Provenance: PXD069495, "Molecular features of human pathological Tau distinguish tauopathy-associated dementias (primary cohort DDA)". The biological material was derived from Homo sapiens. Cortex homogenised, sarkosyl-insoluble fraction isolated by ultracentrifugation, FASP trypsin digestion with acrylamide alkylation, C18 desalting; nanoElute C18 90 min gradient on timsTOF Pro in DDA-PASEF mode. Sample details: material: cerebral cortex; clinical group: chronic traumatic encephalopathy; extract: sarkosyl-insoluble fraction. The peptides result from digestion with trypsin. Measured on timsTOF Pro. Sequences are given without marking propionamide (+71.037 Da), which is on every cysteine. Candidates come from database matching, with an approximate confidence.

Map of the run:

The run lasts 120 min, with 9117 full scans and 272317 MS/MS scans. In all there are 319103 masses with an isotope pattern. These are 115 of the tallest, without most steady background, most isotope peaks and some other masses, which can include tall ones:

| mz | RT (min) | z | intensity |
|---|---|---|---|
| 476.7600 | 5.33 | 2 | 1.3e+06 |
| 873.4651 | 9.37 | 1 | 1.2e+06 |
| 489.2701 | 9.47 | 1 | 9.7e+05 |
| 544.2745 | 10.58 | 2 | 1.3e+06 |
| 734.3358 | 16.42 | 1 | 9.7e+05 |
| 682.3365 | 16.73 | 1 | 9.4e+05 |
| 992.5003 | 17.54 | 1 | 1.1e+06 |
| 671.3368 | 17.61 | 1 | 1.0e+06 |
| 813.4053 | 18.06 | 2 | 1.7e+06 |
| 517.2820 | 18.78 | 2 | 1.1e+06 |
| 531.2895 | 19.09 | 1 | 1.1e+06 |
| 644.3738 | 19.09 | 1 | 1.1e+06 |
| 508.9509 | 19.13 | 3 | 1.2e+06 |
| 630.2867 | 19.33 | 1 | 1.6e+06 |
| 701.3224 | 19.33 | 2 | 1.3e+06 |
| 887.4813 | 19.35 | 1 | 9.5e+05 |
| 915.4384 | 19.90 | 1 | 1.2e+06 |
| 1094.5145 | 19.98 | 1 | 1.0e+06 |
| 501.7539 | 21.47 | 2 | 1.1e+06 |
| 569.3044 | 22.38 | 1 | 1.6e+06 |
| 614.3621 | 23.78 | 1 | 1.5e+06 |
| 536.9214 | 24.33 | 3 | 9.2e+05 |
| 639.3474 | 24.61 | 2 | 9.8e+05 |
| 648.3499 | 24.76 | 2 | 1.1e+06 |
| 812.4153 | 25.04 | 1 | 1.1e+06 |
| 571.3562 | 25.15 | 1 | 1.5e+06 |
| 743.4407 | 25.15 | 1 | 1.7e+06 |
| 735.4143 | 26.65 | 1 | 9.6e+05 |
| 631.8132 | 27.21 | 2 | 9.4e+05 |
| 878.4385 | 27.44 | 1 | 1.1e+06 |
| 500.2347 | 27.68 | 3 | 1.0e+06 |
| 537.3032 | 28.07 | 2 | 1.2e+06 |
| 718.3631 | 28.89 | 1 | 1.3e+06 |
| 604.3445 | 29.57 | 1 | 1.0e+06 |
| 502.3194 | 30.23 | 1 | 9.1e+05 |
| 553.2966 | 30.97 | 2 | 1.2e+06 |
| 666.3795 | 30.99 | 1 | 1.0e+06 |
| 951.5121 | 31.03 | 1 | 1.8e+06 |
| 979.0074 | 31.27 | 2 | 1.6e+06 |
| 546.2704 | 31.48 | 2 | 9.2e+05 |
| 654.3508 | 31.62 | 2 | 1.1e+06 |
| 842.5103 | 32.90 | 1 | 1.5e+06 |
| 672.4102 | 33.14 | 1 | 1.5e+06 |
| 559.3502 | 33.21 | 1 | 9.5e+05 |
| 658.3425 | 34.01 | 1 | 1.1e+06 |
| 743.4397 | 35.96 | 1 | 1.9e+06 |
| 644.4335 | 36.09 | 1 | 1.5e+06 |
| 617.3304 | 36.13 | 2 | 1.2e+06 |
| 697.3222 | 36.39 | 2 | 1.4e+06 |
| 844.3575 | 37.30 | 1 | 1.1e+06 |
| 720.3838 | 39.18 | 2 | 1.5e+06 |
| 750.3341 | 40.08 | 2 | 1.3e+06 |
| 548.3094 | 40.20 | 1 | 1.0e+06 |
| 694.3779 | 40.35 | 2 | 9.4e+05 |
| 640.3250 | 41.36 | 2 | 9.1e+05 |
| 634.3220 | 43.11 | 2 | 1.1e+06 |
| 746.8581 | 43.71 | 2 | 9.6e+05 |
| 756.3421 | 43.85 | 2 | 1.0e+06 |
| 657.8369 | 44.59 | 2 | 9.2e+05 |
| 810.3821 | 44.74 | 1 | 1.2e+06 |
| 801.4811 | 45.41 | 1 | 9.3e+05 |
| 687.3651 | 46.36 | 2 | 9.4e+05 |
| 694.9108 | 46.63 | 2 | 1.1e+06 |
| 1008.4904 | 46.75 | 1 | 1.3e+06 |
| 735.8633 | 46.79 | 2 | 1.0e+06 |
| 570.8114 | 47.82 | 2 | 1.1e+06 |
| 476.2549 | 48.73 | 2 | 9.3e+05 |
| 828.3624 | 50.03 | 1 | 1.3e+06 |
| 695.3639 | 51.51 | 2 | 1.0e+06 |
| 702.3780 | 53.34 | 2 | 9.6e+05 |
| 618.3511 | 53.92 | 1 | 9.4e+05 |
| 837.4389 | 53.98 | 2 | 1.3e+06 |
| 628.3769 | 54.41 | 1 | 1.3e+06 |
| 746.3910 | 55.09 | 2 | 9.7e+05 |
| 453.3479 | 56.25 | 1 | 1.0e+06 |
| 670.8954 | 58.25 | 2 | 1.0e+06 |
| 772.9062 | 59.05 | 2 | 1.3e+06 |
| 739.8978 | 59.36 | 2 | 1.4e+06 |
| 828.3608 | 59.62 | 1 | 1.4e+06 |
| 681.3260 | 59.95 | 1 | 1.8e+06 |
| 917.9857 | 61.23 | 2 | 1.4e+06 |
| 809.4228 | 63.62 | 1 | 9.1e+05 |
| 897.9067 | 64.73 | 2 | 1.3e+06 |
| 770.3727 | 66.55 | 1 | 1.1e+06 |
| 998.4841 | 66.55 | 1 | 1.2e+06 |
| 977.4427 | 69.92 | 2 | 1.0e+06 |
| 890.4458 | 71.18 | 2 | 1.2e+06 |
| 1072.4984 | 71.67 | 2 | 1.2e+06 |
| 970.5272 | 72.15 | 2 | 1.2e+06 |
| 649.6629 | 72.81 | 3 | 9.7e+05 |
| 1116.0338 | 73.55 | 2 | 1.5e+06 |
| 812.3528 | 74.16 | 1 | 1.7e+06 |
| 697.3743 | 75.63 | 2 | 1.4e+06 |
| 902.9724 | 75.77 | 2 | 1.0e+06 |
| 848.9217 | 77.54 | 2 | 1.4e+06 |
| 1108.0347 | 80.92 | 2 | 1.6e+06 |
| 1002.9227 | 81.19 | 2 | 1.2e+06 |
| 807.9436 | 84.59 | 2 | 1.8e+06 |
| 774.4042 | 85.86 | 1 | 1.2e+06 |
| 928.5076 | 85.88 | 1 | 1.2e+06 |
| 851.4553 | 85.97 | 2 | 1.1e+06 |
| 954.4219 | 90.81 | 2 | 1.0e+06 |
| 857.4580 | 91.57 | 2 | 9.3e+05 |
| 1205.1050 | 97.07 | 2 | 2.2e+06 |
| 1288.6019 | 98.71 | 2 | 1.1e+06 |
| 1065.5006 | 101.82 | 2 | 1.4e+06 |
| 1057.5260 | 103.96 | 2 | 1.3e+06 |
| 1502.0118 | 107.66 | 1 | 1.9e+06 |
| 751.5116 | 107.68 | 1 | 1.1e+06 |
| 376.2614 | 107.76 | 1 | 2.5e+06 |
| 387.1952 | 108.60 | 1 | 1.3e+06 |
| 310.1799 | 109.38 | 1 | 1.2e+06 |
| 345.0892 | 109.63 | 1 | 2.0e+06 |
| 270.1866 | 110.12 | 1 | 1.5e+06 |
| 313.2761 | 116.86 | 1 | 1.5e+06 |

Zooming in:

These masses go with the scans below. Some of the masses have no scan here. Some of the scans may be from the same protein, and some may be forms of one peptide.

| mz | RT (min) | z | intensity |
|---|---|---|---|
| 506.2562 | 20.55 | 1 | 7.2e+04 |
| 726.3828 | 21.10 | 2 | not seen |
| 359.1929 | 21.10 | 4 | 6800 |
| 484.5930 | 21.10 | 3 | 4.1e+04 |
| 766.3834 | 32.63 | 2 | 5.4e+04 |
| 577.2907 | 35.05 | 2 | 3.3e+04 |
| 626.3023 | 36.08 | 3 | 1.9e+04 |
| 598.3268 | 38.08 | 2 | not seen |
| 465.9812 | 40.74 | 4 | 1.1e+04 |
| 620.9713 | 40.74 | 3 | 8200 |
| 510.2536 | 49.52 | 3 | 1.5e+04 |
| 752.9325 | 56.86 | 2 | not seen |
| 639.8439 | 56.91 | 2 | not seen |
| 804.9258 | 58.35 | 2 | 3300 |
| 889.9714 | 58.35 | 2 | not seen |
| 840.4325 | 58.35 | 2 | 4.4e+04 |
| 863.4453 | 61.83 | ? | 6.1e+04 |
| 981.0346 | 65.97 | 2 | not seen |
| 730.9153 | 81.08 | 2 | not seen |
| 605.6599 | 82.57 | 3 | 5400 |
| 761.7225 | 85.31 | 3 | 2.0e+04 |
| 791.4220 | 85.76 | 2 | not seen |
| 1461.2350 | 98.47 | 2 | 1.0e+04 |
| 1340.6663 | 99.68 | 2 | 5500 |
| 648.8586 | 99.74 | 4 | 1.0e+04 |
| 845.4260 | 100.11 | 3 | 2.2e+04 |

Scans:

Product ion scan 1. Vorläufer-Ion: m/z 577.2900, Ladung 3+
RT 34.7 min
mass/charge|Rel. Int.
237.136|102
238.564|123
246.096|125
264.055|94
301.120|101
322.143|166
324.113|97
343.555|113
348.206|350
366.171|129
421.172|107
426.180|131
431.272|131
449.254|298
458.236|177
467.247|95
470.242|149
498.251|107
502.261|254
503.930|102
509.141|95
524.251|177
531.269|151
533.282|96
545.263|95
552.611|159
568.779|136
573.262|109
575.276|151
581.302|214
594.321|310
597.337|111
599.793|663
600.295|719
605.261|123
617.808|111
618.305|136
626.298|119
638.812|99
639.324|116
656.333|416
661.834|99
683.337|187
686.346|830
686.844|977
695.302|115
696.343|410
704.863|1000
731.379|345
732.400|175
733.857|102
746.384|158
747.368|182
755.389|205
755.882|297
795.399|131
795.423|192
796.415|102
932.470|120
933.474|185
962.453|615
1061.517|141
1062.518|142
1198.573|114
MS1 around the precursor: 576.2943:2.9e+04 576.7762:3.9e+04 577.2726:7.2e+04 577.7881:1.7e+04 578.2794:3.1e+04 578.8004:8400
First choice: GYTPLHVGCHYGNIK [firm, 99%]
Protein: Ankyrin-3 (ANK3, Q12955)
Explained peaks:
322.14	b3
348.21	int. PLH
449.25	int. TPLH
470.24	y12 3+
503.93	y13 3+
531.27	y9 2+
568.78	b10 2+
594.32	y5
599.79	y10 2+
600.30	y10 2+ iso1
656.33	y11 2+
696.34	y12-NH3 2+
704.86	y12 2+
731.38	y6
746.38	y13-H2O 2+
755.39	y13 2+
962.45	y8
1061.52	y9
1062.52	y9 iso1
1198.57	y10

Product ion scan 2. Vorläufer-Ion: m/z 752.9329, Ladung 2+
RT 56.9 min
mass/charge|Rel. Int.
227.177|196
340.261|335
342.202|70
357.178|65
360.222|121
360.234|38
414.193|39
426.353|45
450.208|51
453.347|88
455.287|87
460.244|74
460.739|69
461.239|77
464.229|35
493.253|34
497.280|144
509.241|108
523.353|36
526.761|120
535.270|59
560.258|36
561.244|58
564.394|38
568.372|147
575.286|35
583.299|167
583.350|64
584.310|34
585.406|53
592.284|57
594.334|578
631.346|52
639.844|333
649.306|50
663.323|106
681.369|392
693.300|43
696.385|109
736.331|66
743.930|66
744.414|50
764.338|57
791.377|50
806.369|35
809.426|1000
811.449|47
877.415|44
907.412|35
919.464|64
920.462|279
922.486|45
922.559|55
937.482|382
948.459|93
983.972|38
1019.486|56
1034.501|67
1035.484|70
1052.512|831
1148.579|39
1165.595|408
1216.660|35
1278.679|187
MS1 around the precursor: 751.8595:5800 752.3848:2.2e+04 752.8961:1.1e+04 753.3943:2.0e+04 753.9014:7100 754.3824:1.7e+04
First choice: LLLLDQGASPHAAAK [firm, 99%]
Protein: Ankyrin-3 (ANK3, Q12955)
Explained peaks:
227.18	b2
340.26	b3
342.20	int. LLD
357.18	int. LDQ
360.22	y4
453.35	b4
455.29	int. LLLD
460.24	y10-H2O 2+
460.74	y10-NH3 2+
461.24	y10-NH3 2+ iso1
497.28	y5
526.76	y11 2+
568.37	b5
583.30	y12 2+
594.33	y6
639.84	y13 2+
681.37	y7
696.39	y14 2+
743.93	prec-H2O 2+
744.41	prec-NH3 2+
809.43	y9
919.46	y10-H2O
920.46	y10-NH3
937.48	y10
1034.50	y11-H2O
1035.48	y11-NH3
1052.51	y11
1148.58	y12-NH3
1165.60	y12
1216.66	b12
1278.68	y13

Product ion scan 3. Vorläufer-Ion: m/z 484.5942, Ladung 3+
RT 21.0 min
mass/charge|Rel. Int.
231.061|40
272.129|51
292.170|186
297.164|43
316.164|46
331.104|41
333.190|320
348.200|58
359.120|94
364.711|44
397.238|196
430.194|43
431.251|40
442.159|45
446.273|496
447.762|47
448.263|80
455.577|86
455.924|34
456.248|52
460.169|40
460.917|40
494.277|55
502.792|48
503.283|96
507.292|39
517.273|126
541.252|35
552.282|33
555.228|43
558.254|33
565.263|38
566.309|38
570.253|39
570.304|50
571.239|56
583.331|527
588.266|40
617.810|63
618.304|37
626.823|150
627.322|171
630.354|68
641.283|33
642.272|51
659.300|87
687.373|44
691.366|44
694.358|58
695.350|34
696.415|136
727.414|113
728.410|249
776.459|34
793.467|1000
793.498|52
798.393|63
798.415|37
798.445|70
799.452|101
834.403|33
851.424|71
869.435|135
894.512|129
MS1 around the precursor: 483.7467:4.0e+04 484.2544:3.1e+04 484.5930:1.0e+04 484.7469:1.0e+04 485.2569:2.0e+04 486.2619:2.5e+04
First choice: AKDDQTPLHISAR [firm, 99%]
Protein: Ankyrin-3 (ANK3, Q12955)
Explained peaks:
231.06	int. DD
292.17	y5 2+
316.16	y3-NH3
333.19	y3
348.20	int. PLH
359.12	int. DDQ
397.24	y7 2+
430.19	b4
446.27	y4
447.76	y8 2+
460.17	int. DDQT
502.79	y9-H2O 2+
503.28	y9-NH3 2+
558.25	b5
566.31	y5-NH3
583.33	y5
617.81	y11-H2O 2+
618.30	y11-NH3 2+
626.82	y11 2+
627.32	y11 2+ iso1
641.28	b6-H2O
642.27	b6-NH3
659.30	b6
696.42	y6
793.47	y7
851.42	b8-H2O
869.44	b8
894.51	y8

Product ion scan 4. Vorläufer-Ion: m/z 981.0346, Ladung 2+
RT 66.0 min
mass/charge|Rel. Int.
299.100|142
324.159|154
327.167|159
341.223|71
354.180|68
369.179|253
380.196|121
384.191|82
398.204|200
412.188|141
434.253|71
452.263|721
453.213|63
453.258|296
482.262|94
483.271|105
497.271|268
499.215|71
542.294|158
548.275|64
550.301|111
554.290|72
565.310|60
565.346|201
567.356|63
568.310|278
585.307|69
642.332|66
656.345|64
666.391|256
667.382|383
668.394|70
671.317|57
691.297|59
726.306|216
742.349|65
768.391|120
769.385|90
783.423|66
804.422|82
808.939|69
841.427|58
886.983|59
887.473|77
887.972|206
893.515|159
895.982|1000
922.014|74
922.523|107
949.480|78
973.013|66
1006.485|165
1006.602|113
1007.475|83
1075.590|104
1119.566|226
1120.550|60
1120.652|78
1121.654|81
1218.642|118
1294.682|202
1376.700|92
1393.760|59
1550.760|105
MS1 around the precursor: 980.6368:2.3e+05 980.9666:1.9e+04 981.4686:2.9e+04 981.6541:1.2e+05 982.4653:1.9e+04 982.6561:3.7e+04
First choice: GLPQTAVCNLNITLPAHK [firm, 99%]
Protein: Ankyrin-3 (ANK3, Q12955)
Explained peaks:
327.17	int. PQT
398.20	int. PQTA
434.25	y4-H2O
452.26	y4
497.27	b5
550.30	b6-H2O
565.35	y5
568.31	b6
666.39	y6
667.38	b7
671.32	int. PQTAVC
783.42	y14 2+
841.43	b8
886.98	y16-H2O 2+
887.47	y16-NH3 2+
893.52	y8
895.98	y16 2+
1006.60	y9
1120.65	y10
1121.65	y10 iso1
1294.68	y11
1393.76	y12

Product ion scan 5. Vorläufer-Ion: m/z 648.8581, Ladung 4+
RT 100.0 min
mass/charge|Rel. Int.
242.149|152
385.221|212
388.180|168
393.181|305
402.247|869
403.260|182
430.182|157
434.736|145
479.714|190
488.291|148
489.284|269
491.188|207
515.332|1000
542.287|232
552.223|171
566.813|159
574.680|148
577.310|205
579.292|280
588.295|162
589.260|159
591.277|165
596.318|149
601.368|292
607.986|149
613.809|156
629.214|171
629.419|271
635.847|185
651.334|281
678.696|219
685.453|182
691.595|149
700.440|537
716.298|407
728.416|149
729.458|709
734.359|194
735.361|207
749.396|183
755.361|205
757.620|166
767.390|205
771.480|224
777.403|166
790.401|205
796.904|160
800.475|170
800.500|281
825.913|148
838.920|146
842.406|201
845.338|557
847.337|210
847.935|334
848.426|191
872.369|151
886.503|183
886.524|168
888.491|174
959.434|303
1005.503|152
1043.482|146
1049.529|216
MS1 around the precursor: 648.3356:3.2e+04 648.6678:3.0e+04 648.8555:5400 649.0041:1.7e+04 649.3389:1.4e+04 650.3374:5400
First choice: SGFTPLHIAAHYGNINVATLLLNR [good, 90%]
Protein: Ankyrin-3 (ANK3, Q12955)
Explained peaks:
385.22	y3-NH3
393.18	b4
402.25	y3
515.33	y4
729.46	y6
790.40	b15 2+
800.50	y7
838.92	b16-NH3 2+
Likely co-fragmented peptide: GHYTEGAELVDAVLDVVR [z=3] - y5 601.37, y6 700.44, b7 716.30, b8 845.34, y8 886.50

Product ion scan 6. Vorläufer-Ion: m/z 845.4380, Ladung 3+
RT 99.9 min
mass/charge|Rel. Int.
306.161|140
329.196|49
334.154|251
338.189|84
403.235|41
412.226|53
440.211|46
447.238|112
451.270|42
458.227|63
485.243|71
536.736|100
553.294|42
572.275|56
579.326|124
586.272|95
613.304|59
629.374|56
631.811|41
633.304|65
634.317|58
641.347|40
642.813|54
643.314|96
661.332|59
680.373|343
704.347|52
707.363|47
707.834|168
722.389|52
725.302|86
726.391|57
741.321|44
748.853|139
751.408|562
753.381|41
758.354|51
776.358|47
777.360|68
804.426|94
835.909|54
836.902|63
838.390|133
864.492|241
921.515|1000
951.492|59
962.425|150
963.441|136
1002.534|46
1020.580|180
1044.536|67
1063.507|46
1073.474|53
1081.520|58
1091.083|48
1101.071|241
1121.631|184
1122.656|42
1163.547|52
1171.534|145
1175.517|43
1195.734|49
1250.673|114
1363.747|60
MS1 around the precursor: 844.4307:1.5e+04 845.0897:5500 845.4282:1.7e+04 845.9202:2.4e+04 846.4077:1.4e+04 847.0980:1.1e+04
First choice: FWLADCHQVLETVGLATQLYR [firm, 99%]
Protein: Ankyrin-3 (ANK3, Q12955)
Explained peaks:
306.16	a2
334.15	b2
447.24	b3
451.27	y3
536.74	b8 2+
579.33	y4
586.27	b9 2+
633.30	b5
642.81	b10 2+
680.37	y5
748.85	b12-H2O 2+
751.41	y6
835.91	b14 2+
864.49	y7
921.52	y8
951.49	y16 2+
1020.58	y9
1044.54	y18 2+
1101.07	y19 2+
1121.63	y10
1171.53	b9
1250.67	y11
1363.75	y12

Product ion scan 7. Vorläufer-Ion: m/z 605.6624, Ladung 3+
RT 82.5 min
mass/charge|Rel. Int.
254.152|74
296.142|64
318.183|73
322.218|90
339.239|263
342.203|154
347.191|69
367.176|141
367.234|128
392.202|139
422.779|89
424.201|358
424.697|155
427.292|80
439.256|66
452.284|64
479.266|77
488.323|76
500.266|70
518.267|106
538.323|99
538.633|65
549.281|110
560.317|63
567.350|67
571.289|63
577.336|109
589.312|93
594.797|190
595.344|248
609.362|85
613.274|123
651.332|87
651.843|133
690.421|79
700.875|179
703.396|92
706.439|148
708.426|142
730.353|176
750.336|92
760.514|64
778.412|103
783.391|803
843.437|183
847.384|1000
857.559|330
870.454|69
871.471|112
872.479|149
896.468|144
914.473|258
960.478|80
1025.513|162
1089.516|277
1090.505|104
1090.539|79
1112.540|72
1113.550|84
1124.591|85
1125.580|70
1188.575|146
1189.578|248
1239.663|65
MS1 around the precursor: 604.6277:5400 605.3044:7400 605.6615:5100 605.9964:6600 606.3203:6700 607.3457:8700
First choice: FLGPVIVEIPHFGSM[Oxidation]R [firm, 99%]
Protein: Ankyrin-3 (ANK3, Q12955)
Explained peaks:
254.15	int. GPV
318.18	b3
342.20	int. IVE
367.23	int. LGPV
392.20	y7-CH4SO 2+
424.20	y7 2+
439.26	int. VEIP
538.32	int. PVIVE
549.28	y5-CH4SO
594.80	y10 2+
613.27	y5
651.33	y11 2+
700.88	y12 2+
750.34	y6
783.39	y7-CH4SO
847.38	y7
960.48	y8
1025.51	y9-CH4SO
1089.52	y9
1124.59	y10-CH4SO
1188.58	y10

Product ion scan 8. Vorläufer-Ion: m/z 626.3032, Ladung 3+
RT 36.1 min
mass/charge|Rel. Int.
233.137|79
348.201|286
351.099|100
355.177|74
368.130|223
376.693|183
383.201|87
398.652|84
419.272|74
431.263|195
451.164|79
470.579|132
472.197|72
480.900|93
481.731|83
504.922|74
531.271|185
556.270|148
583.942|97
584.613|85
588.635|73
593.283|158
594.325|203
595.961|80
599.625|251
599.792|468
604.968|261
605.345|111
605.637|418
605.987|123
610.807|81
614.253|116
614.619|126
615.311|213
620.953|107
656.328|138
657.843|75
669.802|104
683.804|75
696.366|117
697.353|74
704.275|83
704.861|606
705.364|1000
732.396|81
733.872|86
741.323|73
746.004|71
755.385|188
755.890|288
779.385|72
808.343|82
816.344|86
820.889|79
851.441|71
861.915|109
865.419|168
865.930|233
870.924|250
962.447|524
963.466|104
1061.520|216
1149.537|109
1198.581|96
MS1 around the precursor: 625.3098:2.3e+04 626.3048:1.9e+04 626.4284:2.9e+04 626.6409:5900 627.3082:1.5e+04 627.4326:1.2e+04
Relative to scan 1, this peptide measures about 147.04 Da heavier. The peaks in common include scan 1's y8, y9, y9 2+, y10, y10 2+, y11 2+, y12 2+ and y13 2+.
First choice: M[Oxidation]GYTPLHVGCHYGNIK [firm, 99%]
Protein: Ankyrin-3 (ANK3, Q12955)
Explained peaks:
348.20	int. PLH
368.13	b3
431.26	y4
451.16	b4-H2O
472.20	int. HYGN
481.73	y8 2+
531.27	y9 2+
594.33	y5
599.79	y10 2+
604.97	prec-CH4SO 3+
615.31	b6-CH4SO
656.33	y11 2+
704.86	y12 2+
705.36	y12 2+ iso1
755.39	y13 2+
755.89	y13 2+ iso1
851.44	b8-CH4SO
865.42	y15 2+
962.45	y8
1061.52	y9
1198.58	y10

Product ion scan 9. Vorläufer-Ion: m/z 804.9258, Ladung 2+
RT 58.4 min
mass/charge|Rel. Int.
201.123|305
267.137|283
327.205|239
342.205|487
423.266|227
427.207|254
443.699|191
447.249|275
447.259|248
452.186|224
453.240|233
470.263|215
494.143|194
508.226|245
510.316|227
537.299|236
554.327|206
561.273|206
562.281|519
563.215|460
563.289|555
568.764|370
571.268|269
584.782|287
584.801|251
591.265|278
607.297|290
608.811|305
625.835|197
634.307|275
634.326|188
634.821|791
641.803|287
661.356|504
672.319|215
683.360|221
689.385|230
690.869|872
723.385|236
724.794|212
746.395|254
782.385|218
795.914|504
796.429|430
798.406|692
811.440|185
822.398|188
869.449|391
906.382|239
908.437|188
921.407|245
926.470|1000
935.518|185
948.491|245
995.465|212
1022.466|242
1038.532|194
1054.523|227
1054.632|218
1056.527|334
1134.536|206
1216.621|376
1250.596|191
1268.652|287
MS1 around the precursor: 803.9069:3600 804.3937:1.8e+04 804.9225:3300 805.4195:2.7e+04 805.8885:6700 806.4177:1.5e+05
First choice: EVLVNQGAHVDAQTK [firm, 99%]
Protein: Ankyrin-3 (ANK3, Q12955)
Explained peaks:
201.12	a2
327.21	int. LVN
342.21	b3
423.27	b4-H2O
447.26	y4
537.30	b5-H2O
562.28	y5
584.78	y11 2+
608.81	b12-NH3 2+
634.33	y12 2+
661.36	y6
683.36	b6
690.87	y13 2+
795.91	prec-H2O 2+
798.41	y7
811.44	b8
869.45	y8
926.47	y9
948.49	b9
1054.52	y10
1250.60	y12-NH3

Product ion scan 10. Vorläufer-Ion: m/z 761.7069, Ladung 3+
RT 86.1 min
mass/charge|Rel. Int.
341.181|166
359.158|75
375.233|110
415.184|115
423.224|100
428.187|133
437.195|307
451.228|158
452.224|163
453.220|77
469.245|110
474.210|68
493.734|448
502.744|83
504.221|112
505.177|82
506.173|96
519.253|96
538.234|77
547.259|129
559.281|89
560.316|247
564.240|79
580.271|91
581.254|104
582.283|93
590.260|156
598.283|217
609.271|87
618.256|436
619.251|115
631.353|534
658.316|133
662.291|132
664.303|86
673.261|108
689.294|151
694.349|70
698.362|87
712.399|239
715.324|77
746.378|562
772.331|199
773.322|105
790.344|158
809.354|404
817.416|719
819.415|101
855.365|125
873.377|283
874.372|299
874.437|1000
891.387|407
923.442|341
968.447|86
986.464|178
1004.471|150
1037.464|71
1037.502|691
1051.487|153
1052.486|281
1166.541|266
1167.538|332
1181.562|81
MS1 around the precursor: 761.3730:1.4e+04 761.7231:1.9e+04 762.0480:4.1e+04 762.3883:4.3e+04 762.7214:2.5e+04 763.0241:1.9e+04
First choice: NQM[Oxidation]DIATTLLEYGADANAVTR [firm, 99%]
Protein: Ankyrin-3 (ANK3, Q12955)
Explained peaks:
375.23	y3
505.18	b4
519.25	y10 2+
560.32	y5
590.26	a5
618.26	b5
631.35	y6
689.29	b6
746.38	y7
772.33	b7-H2O
773.32	b7-NH3
790.34	b7
817.42	y8
873.38	b8-H2O
874.44	y9
891.39	b8
986.46	b9-H2O
1004.47	b9
1037.50	y10
1166.54	y11
1167.54	y11 iso1

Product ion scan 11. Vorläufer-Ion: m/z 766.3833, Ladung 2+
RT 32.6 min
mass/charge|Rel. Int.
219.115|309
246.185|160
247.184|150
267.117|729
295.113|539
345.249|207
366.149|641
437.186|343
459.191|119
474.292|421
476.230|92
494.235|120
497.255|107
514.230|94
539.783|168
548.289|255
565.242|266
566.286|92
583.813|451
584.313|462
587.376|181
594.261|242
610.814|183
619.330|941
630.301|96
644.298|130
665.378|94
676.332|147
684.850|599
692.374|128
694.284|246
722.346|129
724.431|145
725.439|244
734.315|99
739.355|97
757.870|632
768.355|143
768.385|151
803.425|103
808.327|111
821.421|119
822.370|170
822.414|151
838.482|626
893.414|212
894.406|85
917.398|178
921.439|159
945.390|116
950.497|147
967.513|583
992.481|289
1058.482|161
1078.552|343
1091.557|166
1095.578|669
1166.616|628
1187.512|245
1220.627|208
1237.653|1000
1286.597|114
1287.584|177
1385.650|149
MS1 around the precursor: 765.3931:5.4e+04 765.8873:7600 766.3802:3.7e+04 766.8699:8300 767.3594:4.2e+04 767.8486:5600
First choice: YMAAQENHLEVVK [firm, 99%]
Protein: Ankyrin-3 (ANK3, Q12955) (or a close relative)
Explained peaks:
246.19	y2
267.12	a2
295.11	b2
345.25	y3
366.15	b3
437.19	b4
474.29	y4
494.24	int. ENHL
539.78	y9-NH3 2+
548.29	y9 2+
565.24	b5
583.81	y10 2+
584.31	y10 2+ iso1
587.38	y5
594.26	b10 2+
610.81	y11-NH3 2+
619.33	y11 2+
676.33	y12-NH3 2+
684.85	y12 2+
694.28	b6
724.43	y6
757.87	prec-NH3 2+
808.33	b7
838.48	y7
917.40	a8
945.39	b8
950.50	y8-NH3
967.51	y8
1058.48	b9
1078.55	y9-NH3
1095.58	y9
1166.62	y10
1187.51	b10
1220.63	y11-NH3
1237.65	y11
1286.60	b11
1385.65	b12

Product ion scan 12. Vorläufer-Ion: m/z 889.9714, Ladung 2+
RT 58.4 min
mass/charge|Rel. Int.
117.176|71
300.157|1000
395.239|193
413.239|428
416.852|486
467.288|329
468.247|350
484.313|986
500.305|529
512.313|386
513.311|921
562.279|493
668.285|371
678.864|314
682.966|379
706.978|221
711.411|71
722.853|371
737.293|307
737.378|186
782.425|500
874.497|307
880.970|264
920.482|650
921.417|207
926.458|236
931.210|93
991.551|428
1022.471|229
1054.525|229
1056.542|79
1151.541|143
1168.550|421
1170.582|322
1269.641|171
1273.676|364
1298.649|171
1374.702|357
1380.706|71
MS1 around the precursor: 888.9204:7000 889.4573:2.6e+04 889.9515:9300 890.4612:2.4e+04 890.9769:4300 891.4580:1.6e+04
Relative to scan 9, this peptide measures about 170.09 Da heavier. Recurring here: that scan's y5, y9 and y10.
First choice: VAEVLVNQGAHVDAQTK [good, 90%]
Protein: Ankyrin-3 (ANK3, Q12955)
Explained peaks:
300.16	b3
413.24	int. AEVL
484.31	a5
512.31	b5
562.28	y5
880.97	prec-H2O 2+
926.46	y9
1054.53	y10
1151.54	y11-NH3
1168.55	y11
1380.71	y13

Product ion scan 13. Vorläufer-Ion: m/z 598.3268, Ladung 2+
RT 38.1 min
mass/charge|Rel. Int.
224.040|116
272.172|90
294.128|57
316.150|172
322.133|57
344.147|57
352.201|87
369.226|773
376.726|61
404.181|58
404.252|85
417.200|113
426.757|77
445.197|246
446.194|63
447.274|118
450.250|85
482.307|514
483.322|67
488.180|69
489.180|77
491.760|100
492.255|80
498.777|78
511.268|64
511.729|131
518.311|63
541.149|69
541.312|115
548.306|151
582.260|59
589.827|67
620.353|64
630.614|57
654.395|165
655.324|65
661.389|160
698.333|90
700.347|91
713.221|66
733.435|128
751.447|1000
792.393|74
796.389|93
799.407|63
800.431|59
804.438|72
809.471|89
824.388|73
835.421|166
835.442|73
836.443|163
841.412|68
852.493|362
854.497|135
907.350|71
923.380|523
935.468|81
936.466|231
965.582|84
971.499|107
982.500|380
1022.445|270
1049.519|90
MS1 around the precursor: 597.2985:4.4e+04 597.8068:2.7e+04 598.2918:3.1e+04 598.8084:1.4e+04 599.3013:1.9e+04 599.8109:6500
First choice: N[Deamidated]DITPLHVASK [good, 95%]
Protein: Ankyrin-3 (ANK3, Q12955)
Explained peaks:
316.15	a3
344.15	b3
404.25	y4
417.20	a4
426.76	y8 2+
445.20	b4
447.27	int. PLHV
518.31	int. PLHVA
541.31	y5
654.40	y6
655.32	b6
733.44	y7-H2O
751.45	y7
792.39	b7
852.49	y8
965.58	y9
1049.52	b10

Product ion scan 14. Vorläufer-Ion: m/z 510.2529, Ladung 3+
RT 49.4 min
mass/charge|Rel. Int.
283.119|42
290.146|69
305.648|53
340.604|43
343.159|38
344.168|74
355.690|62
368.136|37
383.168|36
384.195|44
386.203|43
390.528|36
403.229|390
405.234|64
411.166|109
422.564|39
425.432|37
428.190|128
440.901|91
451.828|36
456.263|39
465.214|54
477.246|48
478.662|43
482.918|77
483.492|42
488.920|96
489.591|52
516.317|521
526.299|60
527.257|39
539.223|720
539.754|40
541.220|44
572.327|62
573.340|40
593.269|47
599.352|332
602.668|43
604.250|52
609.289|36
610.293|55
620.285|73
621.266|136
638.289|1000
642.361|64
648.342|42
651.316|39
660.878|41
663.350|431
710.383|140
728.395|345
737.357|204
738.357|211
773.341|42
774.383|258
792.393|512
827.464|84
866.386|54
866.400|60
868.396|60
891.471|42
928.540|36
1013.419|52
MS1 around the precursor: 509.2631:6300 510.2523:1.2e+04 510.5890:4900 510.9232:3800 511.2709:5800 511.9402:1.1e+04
First choice: SGHEQVVEM[Oxidation]LLDR [firm, 99%]
Protein: Ankyrin-3 (ANK3, Q12955)
Explained peaks:
290.15	y2
383.17	a4
386.20	y3-NH3
403.23	y3
411.17	b4
488.92	prec-CH4SO 3+
516.32	y4
539.22	b5
599.35	y5-CH4SO
610.29	a6
620.29	b6-H2O
621.27	b6-NH3
638.29	b6
663.35	y5
728.40	y6-CH4SO
737.36	b7
774.38	y6-H2O
792.39	y6
827.46	y7-CH4SO
866.40	b8
891.47	y7
1013.42	b9

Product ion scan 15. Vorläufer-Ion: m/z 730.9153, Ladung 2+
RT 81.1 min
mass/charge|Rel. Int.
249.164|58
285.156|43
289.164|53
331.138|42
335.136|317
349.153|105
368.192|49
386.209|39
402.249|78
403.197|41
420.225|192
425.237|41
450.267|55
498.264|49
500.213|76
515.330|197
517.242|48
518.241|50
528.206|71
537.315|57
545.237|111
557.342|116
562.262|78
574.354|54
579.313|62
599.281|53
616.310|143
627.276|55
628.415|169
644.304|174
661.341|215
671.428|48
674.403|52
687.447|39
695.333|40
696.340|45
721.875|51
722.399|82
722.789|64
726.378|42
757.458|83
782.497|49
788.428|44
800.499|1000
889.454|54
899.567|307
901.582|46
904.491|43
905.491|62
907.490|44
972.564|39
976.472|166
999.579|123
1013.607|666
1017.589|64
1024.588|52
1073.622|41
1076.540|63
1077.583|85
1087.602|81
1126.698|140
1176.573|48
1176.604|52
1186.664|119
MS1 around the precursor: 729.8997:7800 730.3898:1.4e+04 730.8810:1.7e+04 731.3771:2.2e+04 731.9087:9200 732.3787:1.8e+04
Against scan 5, the neutral mass is about 1131.59 Da lighter. Recurring here: that scan's y3, y4 and y7.
First choice: YGNINVATLLLNR [firm, 99%]
Protein: Ankyrin-3 (ANK3, Q12955)
Explained peaks:
285.16	int. GNI
289.16	y2
335.14	b3
402.25	y3
515.33	y4
545.24	b5-NH3
562.26	b5
628.42	y5
644.30	b6-NH3
661.34	b6
722.40	prec-NH3 2+
782.50	y7-H2O
800.50	y7
899.57	y8
1013.61	y9
1126.70	y10

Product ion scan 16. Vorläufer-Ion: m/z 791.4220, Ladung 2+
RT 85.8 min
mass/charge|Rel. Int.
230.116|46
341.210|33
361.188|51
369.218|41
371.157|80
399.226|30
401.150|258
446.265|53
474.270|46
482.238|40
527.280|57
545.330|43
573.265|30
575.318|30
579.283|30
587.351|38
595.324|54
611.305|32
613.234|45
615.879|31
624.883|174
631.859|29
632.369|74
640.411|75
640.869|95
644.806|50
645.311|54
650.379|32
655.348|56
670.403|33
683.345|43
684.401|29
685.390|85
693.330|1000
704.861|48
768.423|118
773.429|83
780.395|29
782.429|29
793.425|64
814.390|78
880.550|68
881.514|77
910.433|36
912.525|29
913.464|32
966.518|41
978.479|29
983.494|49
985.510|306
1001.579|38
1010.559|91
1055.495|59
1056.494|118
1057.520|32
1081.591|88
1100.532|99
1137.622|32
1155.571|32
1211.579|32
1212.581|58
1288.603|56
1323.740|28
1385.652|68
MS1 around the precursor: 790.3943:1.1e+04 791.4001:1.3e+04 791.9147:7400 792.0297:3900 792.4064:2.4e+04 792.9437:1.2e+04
First choice: ADIVQQLLQQGASPN [fair, 70%]
Protein: Ankyrin-3 (ANK3, Q12955), if the peptide is right
Explained peaks:
230.12	y2
371.16	y4-NH3
399.23	b4
527.28	b5
573.27	y6
655.35	b6
768.42	b7
814.39	y8
881.51	b8
1137.62	b10

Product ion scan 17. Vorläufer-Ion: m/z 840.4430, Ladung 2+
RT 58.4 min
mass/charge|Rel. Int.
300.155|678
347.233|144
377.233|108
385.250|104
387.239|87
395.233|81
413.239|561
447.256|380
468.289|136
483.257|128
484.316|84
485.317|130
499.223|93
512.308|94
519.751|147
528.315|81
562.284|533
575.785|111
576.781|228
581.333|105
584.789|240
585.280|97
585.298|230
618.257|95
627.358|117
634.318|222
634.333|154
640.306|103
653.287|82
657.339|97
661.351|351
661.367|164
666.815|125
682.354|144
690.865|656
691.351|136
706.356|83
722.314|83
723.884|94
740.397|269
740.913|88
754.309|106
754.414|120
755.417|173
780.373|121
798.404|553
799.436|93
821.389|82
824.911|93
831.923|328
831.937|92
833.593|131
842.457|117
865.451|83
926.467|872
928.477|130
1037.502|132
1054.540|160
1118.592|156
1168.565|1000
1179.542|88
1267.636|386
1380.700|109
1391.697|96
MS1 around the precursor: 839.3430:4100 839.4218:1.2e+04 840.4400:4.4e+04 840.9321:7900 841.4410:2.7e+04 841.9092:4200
Against scan 9, this peptide measures about 71.03 Da heavier. The peaks in common include that scan's y4, y5, y6, y7, y9, y11 2+, y12 2+ and y13 2+. Moved by the same mass: scan 9's b3 to 413.24 (b4 here).
First choice: AEVLVNQGAHVDAQTK [firm, 99%]
Protein: Ankyrin-3 (ANK3, Q12955)
Explained peaks:
300.16	b3
395.23	b4-H2O
413.24	b4
447.26	y4
484.32	a5
512.31	b5
562.28	y5
575.79	y11-H2O 2+
584.79	y11 2+
634.32	y12 2+
661.35	y6
682.35	y13-NH3 2+
690.87	y13 2+
740.40	y14 2+
754.41	b7
798.40	y7
831.92	prec-NH3 2+
926.47	y9
1037.50	y10-NH3
1118.59	b11
1168.57	y11
1267.64	y12

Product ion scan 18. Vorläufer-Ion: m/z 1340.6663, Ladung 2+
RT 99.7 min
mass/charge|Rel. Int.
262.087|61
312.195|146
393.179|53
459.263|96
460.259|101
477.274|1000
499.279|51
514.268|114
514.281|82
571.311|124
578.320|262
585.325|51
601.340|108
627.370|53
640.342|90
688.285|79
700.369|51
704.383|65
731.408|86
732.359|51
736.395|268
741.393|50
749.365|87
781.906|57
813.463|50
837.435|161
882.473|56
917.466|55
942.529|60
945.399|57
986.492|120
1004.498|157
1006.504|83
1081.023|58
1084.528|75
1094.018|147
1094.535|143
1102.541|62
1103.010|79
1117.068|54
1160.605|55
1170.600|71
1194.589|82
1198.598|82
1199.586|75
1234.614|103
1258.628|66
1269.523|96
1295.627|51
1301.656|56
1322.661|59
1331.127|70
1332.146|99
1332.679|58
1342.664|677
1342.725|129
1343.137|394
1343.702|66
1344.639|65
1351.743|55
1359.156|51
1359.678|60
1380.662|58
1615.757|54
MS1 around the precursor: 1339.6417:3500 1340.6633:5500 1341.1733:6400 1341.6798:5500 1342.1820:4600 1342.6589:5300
First choice: LLCSITGGTSPAQWEDITGTTPLTF [good, 90%]
Protein: Ankyrin-3 (ANK3, Q12955)
Explained peaks:
459.26	y4-H2O
477.27	y4
578.32	y5
601.34	b5
736.40	y7
741.39	b7-H2O
837.44	y8
917.47	b9
986.49	b10-H2O
1004.50	b10
1194.59	y11
1332.15	prec-NH3 2+
1380.66	y12
1615.76	b15

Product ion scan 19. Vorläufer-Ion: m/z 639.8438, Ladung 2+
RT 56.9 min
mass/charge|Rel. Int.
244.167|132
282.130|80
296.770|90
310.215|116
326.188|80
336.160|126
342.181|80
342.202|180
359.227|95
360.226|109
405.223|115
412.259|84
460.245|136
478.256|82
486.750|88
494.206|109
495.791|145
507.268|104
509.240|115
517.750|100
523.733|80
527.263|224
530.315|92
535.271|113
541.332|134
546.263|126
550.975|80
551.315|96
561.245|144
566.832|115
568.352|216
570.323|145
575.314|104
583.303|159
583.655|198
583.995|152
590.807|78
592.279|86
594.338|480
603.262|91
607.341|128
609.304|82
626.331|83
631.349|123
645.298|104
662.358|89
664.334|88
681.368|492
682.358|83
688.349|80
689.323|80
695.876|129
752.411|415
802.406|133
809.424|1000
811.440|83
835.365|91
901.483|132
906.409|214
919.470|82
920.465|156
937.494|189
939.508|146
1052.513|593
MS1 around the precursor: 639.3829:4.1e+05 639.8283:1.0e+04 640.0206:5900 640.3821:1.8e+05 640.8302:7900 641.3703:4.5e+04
Relative to scan 2, this peptide measures about 226.18 Da lighter. Recurring here: that scan's y4, y6, y7, y9, y10, y11 and y12 2+. Moved by the same mass: scan 2's b5 to 342.20 (b3 here).
First choice: LLDQGASPHAAAK [firm, 99%]
Protein: Ankyrin-3 (ANK3, Q12955)
Explained peaks:
342.20	b3
360.23	y4
405.22	y9 2+
460.25	y10-H2O 2+
486.75	b10-H2O 2+
517.75	y11-H2O 2+
583.30	y12 2+
594.34	y6
664.33	y7-NH3
681.37	y7
752.41	y8
809.42	y9
919.47	b9
920.47	y10-NH3
937.49	y10
1052.51	y11

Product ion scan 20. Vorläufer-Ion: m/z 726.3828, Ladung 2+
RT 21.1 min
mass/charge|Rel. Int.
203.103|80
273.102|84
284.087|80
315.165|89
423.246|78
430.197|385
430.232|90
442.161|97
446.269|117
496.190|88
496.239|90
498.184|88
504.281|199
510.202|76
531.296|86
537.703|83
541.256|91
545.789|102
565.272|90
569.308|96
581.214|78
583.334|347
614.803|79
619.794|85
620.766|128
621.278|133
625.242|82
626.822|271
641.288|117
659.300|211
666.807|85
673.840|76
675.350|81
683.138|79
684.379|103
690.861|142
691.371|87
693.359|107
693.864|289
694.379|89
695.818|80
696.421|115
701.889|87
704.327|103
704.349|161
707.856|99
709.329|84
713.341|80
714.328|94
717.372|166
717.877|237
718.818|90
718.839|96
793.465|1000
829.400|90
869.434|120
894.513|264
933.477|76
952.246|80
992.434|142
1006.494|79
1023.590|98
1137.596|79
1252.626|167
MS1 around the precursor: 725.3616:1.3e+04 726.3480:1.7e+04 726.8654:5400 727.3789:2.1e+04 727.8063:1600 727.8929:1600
Same neutral mass as scan 3, in a different charge state and at about the same time. Recurring here: scan 3's b6, b8, y4, y5, y6, y7, y8 and y11 2+.
First choice: AKDDQTPLHISAR [firm, 99%]
Protein: Ankyrin-3 (ANK3, Q12955)
Explained peaks:
315.17	b3
430.20	b4
446.27	y4
569.31	y10 2+
583.33	y5
626.82	y11 2+
641.29	b6-H2O
659.30	b6
690.86	y12 2+
696.42	y6
717.37	prec-H2O 2+
717.88	prec-NH3 2+
793.47	y7
869.43	b8
894.51	y8
1006.49	b9
1137.60	y10
1252.63	y11

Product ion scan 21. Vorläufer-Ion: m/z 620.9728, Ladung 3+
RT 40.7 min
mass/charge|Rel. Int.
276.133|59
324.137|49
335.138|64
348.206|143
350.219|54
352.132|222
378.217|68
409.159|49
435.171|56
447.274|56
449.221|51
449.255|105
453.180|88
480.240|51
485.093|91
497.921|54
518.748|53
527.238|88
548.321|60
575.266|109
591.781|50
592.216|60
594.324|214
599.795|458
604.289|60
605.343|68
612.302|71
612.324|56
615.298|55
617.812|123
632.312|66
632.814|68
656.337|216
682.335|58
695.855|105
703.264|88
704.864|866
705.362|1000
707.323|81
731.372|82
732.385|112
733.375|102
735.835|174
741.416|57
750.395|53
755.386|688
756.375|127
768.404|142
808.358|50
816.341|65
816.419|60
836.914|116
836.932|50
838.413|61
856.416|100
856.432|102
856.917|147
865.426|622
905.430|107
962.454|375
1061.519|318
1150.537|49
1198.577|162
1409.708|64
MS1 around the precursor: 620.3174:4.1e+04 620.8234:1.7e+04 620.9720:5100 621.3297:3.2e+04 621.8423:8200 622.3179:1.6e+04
Against scan 8, this peptide measures about 15.99 Da lighter. The peaks in common include that scan's y8, y9, y10, y10 2+, y11 2+, y12 2+, y13 2+ and y15 2+. Shifted by that mass: that scan's b3 to 352.13.
First choice: MGYTPLHVGCHYGNIK [firm, 99%]
Protein: Ankyrin-3 (ANK3, Q12955)
Explained peaks:
324.14	a3
350.22	int. LHV
352.13	b3
435.17	b4-H2O
447.27	int. PLHV
453.18	b4
594.32	y5
599.80	y10 2+
615.30	prec-NH3 3+
656.34	y11 2+
704.86	y12 2+
705.36	y12 2+ iso1
755.39	y13 2+
836.91	y14 2+
856.42	y15-H2O 2+
856.92	y15-NH3 2+
865.43	y15 2+
905.43	y7
962.45	y8
1061.52	y9
1198.58	y10

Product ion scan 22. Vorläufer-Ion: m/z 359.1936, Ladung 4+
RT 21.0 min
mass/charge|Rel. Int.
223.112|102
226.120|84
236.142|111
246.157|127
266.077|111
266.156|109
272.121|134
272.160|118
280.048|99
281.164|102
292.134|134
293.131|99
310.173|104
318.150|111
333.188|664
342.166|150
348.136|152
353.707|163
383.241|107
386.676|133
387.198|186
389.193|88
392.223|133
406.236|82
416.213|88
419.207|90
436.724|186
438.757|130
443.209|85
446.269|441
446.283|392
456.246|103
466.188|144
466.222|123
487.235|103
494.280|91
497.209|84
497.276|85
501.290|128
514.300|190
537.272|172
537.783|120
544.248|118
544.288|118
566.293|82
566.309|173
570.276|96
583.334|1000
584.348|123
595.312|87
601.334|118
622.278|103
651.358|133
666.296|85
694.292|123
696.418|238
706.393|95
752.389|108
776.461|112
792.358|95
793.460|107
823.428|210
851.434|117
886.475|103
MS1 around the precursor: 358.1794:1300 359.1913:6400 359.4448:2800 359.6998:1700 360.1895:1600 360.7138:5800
Compared with scan 20, this peptide measures about 18.01 Da lighter. Shared peaks include that scan's y4, y5, y6 and y7. Moved by the same mass: scan 20's b8 to 851.43.
First choice: AKDDQT[Dehydrated]PLHISAR [fair, 80%]
Protein: Ankyrin-3 (ANK3, Q12955), if the peptide is right
Explained peaks:
246.16	y2
272.16	int. ISA
333.19	y3
438.76	y8 2+
446.27	y4
494.28	y9-NH3 2+
566.31	y5-NH3
583.33	y5
696.42	y6
793.46	y7
823.43	a8
851.43	b8

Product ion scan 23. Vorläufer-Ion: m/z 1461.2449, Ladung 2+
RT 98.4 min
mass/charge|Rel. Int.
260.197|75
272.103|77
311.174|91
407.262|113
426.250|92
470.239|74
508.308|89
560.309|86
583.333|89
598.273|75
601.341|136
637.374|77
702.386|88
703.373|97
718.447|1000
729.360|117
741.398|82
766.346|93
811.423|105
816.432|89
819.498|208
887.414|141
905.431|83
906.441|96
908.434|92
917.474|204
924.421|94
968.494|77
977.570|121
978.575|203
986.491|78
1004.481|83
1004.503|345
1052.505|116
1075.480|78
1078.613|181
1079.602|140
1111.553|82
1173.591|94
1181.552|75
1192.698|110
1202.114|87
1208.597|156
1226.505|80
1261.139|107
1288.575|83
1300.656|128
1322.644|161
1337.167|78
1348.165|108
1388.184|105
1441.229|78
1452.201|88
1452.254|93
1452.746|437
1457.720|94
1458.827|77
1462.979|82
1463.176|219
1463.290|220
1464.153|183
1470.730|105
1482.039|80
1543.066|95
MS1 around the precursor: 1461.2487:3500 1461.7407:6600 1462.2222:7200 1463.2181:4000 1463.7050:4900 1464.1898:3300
Relative to scan 18, the neutral mass is about 241.16 Da heavier. Shared peaks include scan 18's b5, b9 and b10. Shifted by that mass: scan 18's y4 to 718.45 (y6 here), y7 to 977.57 (y9 here), y8 to 1078.61 (y10 here).
First choice: LLCSITGGTSPAQWEDITGTTPLTFIK [firm, 99%]
Protein: Ankyrin-3 (ANK3, Q12955)
Explained peaks:
260.20	y2
407.26	y3
470.24	b4-H2O
508.31	y4
583.33	b5-H2O
601.34	b5
702.39	b6
718.45	y6
741.40	b7-H2O
811.42	y14 2+
816.43	b8
819.50	y7
917.47	b9
977.57	y9
986.49	b10-H2O
1004.50	b10
1078.61	y10
1261.14	y24 2+
1300.66	b13
1348.17	y25 2+
1452.25	prec-H2O 2+
1452.75	prec-NH3 2+

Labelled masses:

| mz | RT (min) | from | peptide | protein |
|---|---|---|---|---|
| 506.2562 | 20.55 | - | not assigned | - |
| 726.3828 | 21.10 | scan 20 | AKDDQTPLHISAR | ANK3 |
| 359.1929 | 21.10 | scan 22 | AKDDQT[Dehydrated]PLHISAR (uncertain) | ANK3, if the peptide is right |
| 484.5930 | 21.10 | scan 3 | AKDDQTPLHISAR | ANK3 |
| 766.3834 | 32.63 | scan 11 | YMAAQENHLEVVK | ANK3 (or a close relative) |
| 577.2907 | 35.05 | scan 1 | GYTPLHVGCHYGNIK | ANK3 |
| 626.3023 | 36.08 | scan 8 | M[Oxidation]GYTPLHVGCHYGNIK | ANK3 |
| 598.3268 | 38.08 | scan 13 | N[Deamidated]DITPLHVASK | ANK3 |
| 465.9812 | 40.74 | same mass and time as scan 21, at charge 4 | MGYTPLHVGCHYGNIK | ANK3 |
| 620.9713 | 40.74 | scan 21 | MGYTPLHVGCHYGNIK | ANK3 |
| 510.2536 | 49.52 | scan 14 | SGHEQVVEM[Oxidation]LLDR | ANK3 |
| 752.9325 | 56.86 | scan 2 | LLLLDQGASPHAAAK | ANK3 |
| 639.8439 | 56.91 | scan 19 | LLDQGASPHAAAK | ANK3 |
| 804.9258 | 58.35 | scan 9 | EVLVNQGAHVDAQTK | ANK3 |
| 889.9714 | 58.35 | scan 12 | VAEVLVNQGAHVDAQTK | ANK3 |
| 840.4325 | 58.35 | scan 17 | AEVLVNQGAHVDAQTK | ANK3 |
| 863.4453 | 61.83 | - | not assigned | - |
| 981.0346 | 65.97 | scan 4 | GLPQTAVCNLNITLPAHK | ANK3 |
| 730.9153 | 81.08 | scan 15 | YGNINVATLLLNR | ANK3 |
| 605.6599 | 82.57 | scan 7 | FLGPVIVEIPHFGSM[Oxidation]R | ANK3 |
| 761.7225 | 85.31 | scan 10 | NQM[Oxidation]DIATTLLEYGADANAVTR | ANK3 |
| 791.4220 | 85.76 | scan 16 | ADIVQQLLQQGASPN (uncertain) | ANK3, if the peptide is right |
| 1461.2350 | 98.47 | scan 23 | LLCSITGGTSPAQWEDITGTTPLTFIK | ANK3 |
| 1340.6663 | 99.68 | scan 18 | LLCSITGGTSPAQWEDITGTTPLTF | ANK3 |
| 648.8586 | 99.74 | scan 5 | SGFTPLHIAAHYGNINVATLLLNR | ANK3 |
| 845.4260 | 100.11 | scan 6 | FWLADCHQVLETVGLATQLYR | ANK3 |

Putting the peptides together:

- Scans 1, 2, 3, 4, 5, 6, 7, 8, 9, 10, 11, 12, 13, 14, 15, 17, 18, 19, 20, 21 and 23: 19 peptides of Ankyrin-3 (ANK3, Q12955). These scans cover residues 145-157, 234-257, 267-277, 311-323, 496-508, 615-629, 642-662, 712-744, 1056-1071, 1244-1270, 1283-1303 and 1423-1440 of its 4377 residues. 1 of the peptides could also come from a close relative. Scans 16 and 22 may belong here too.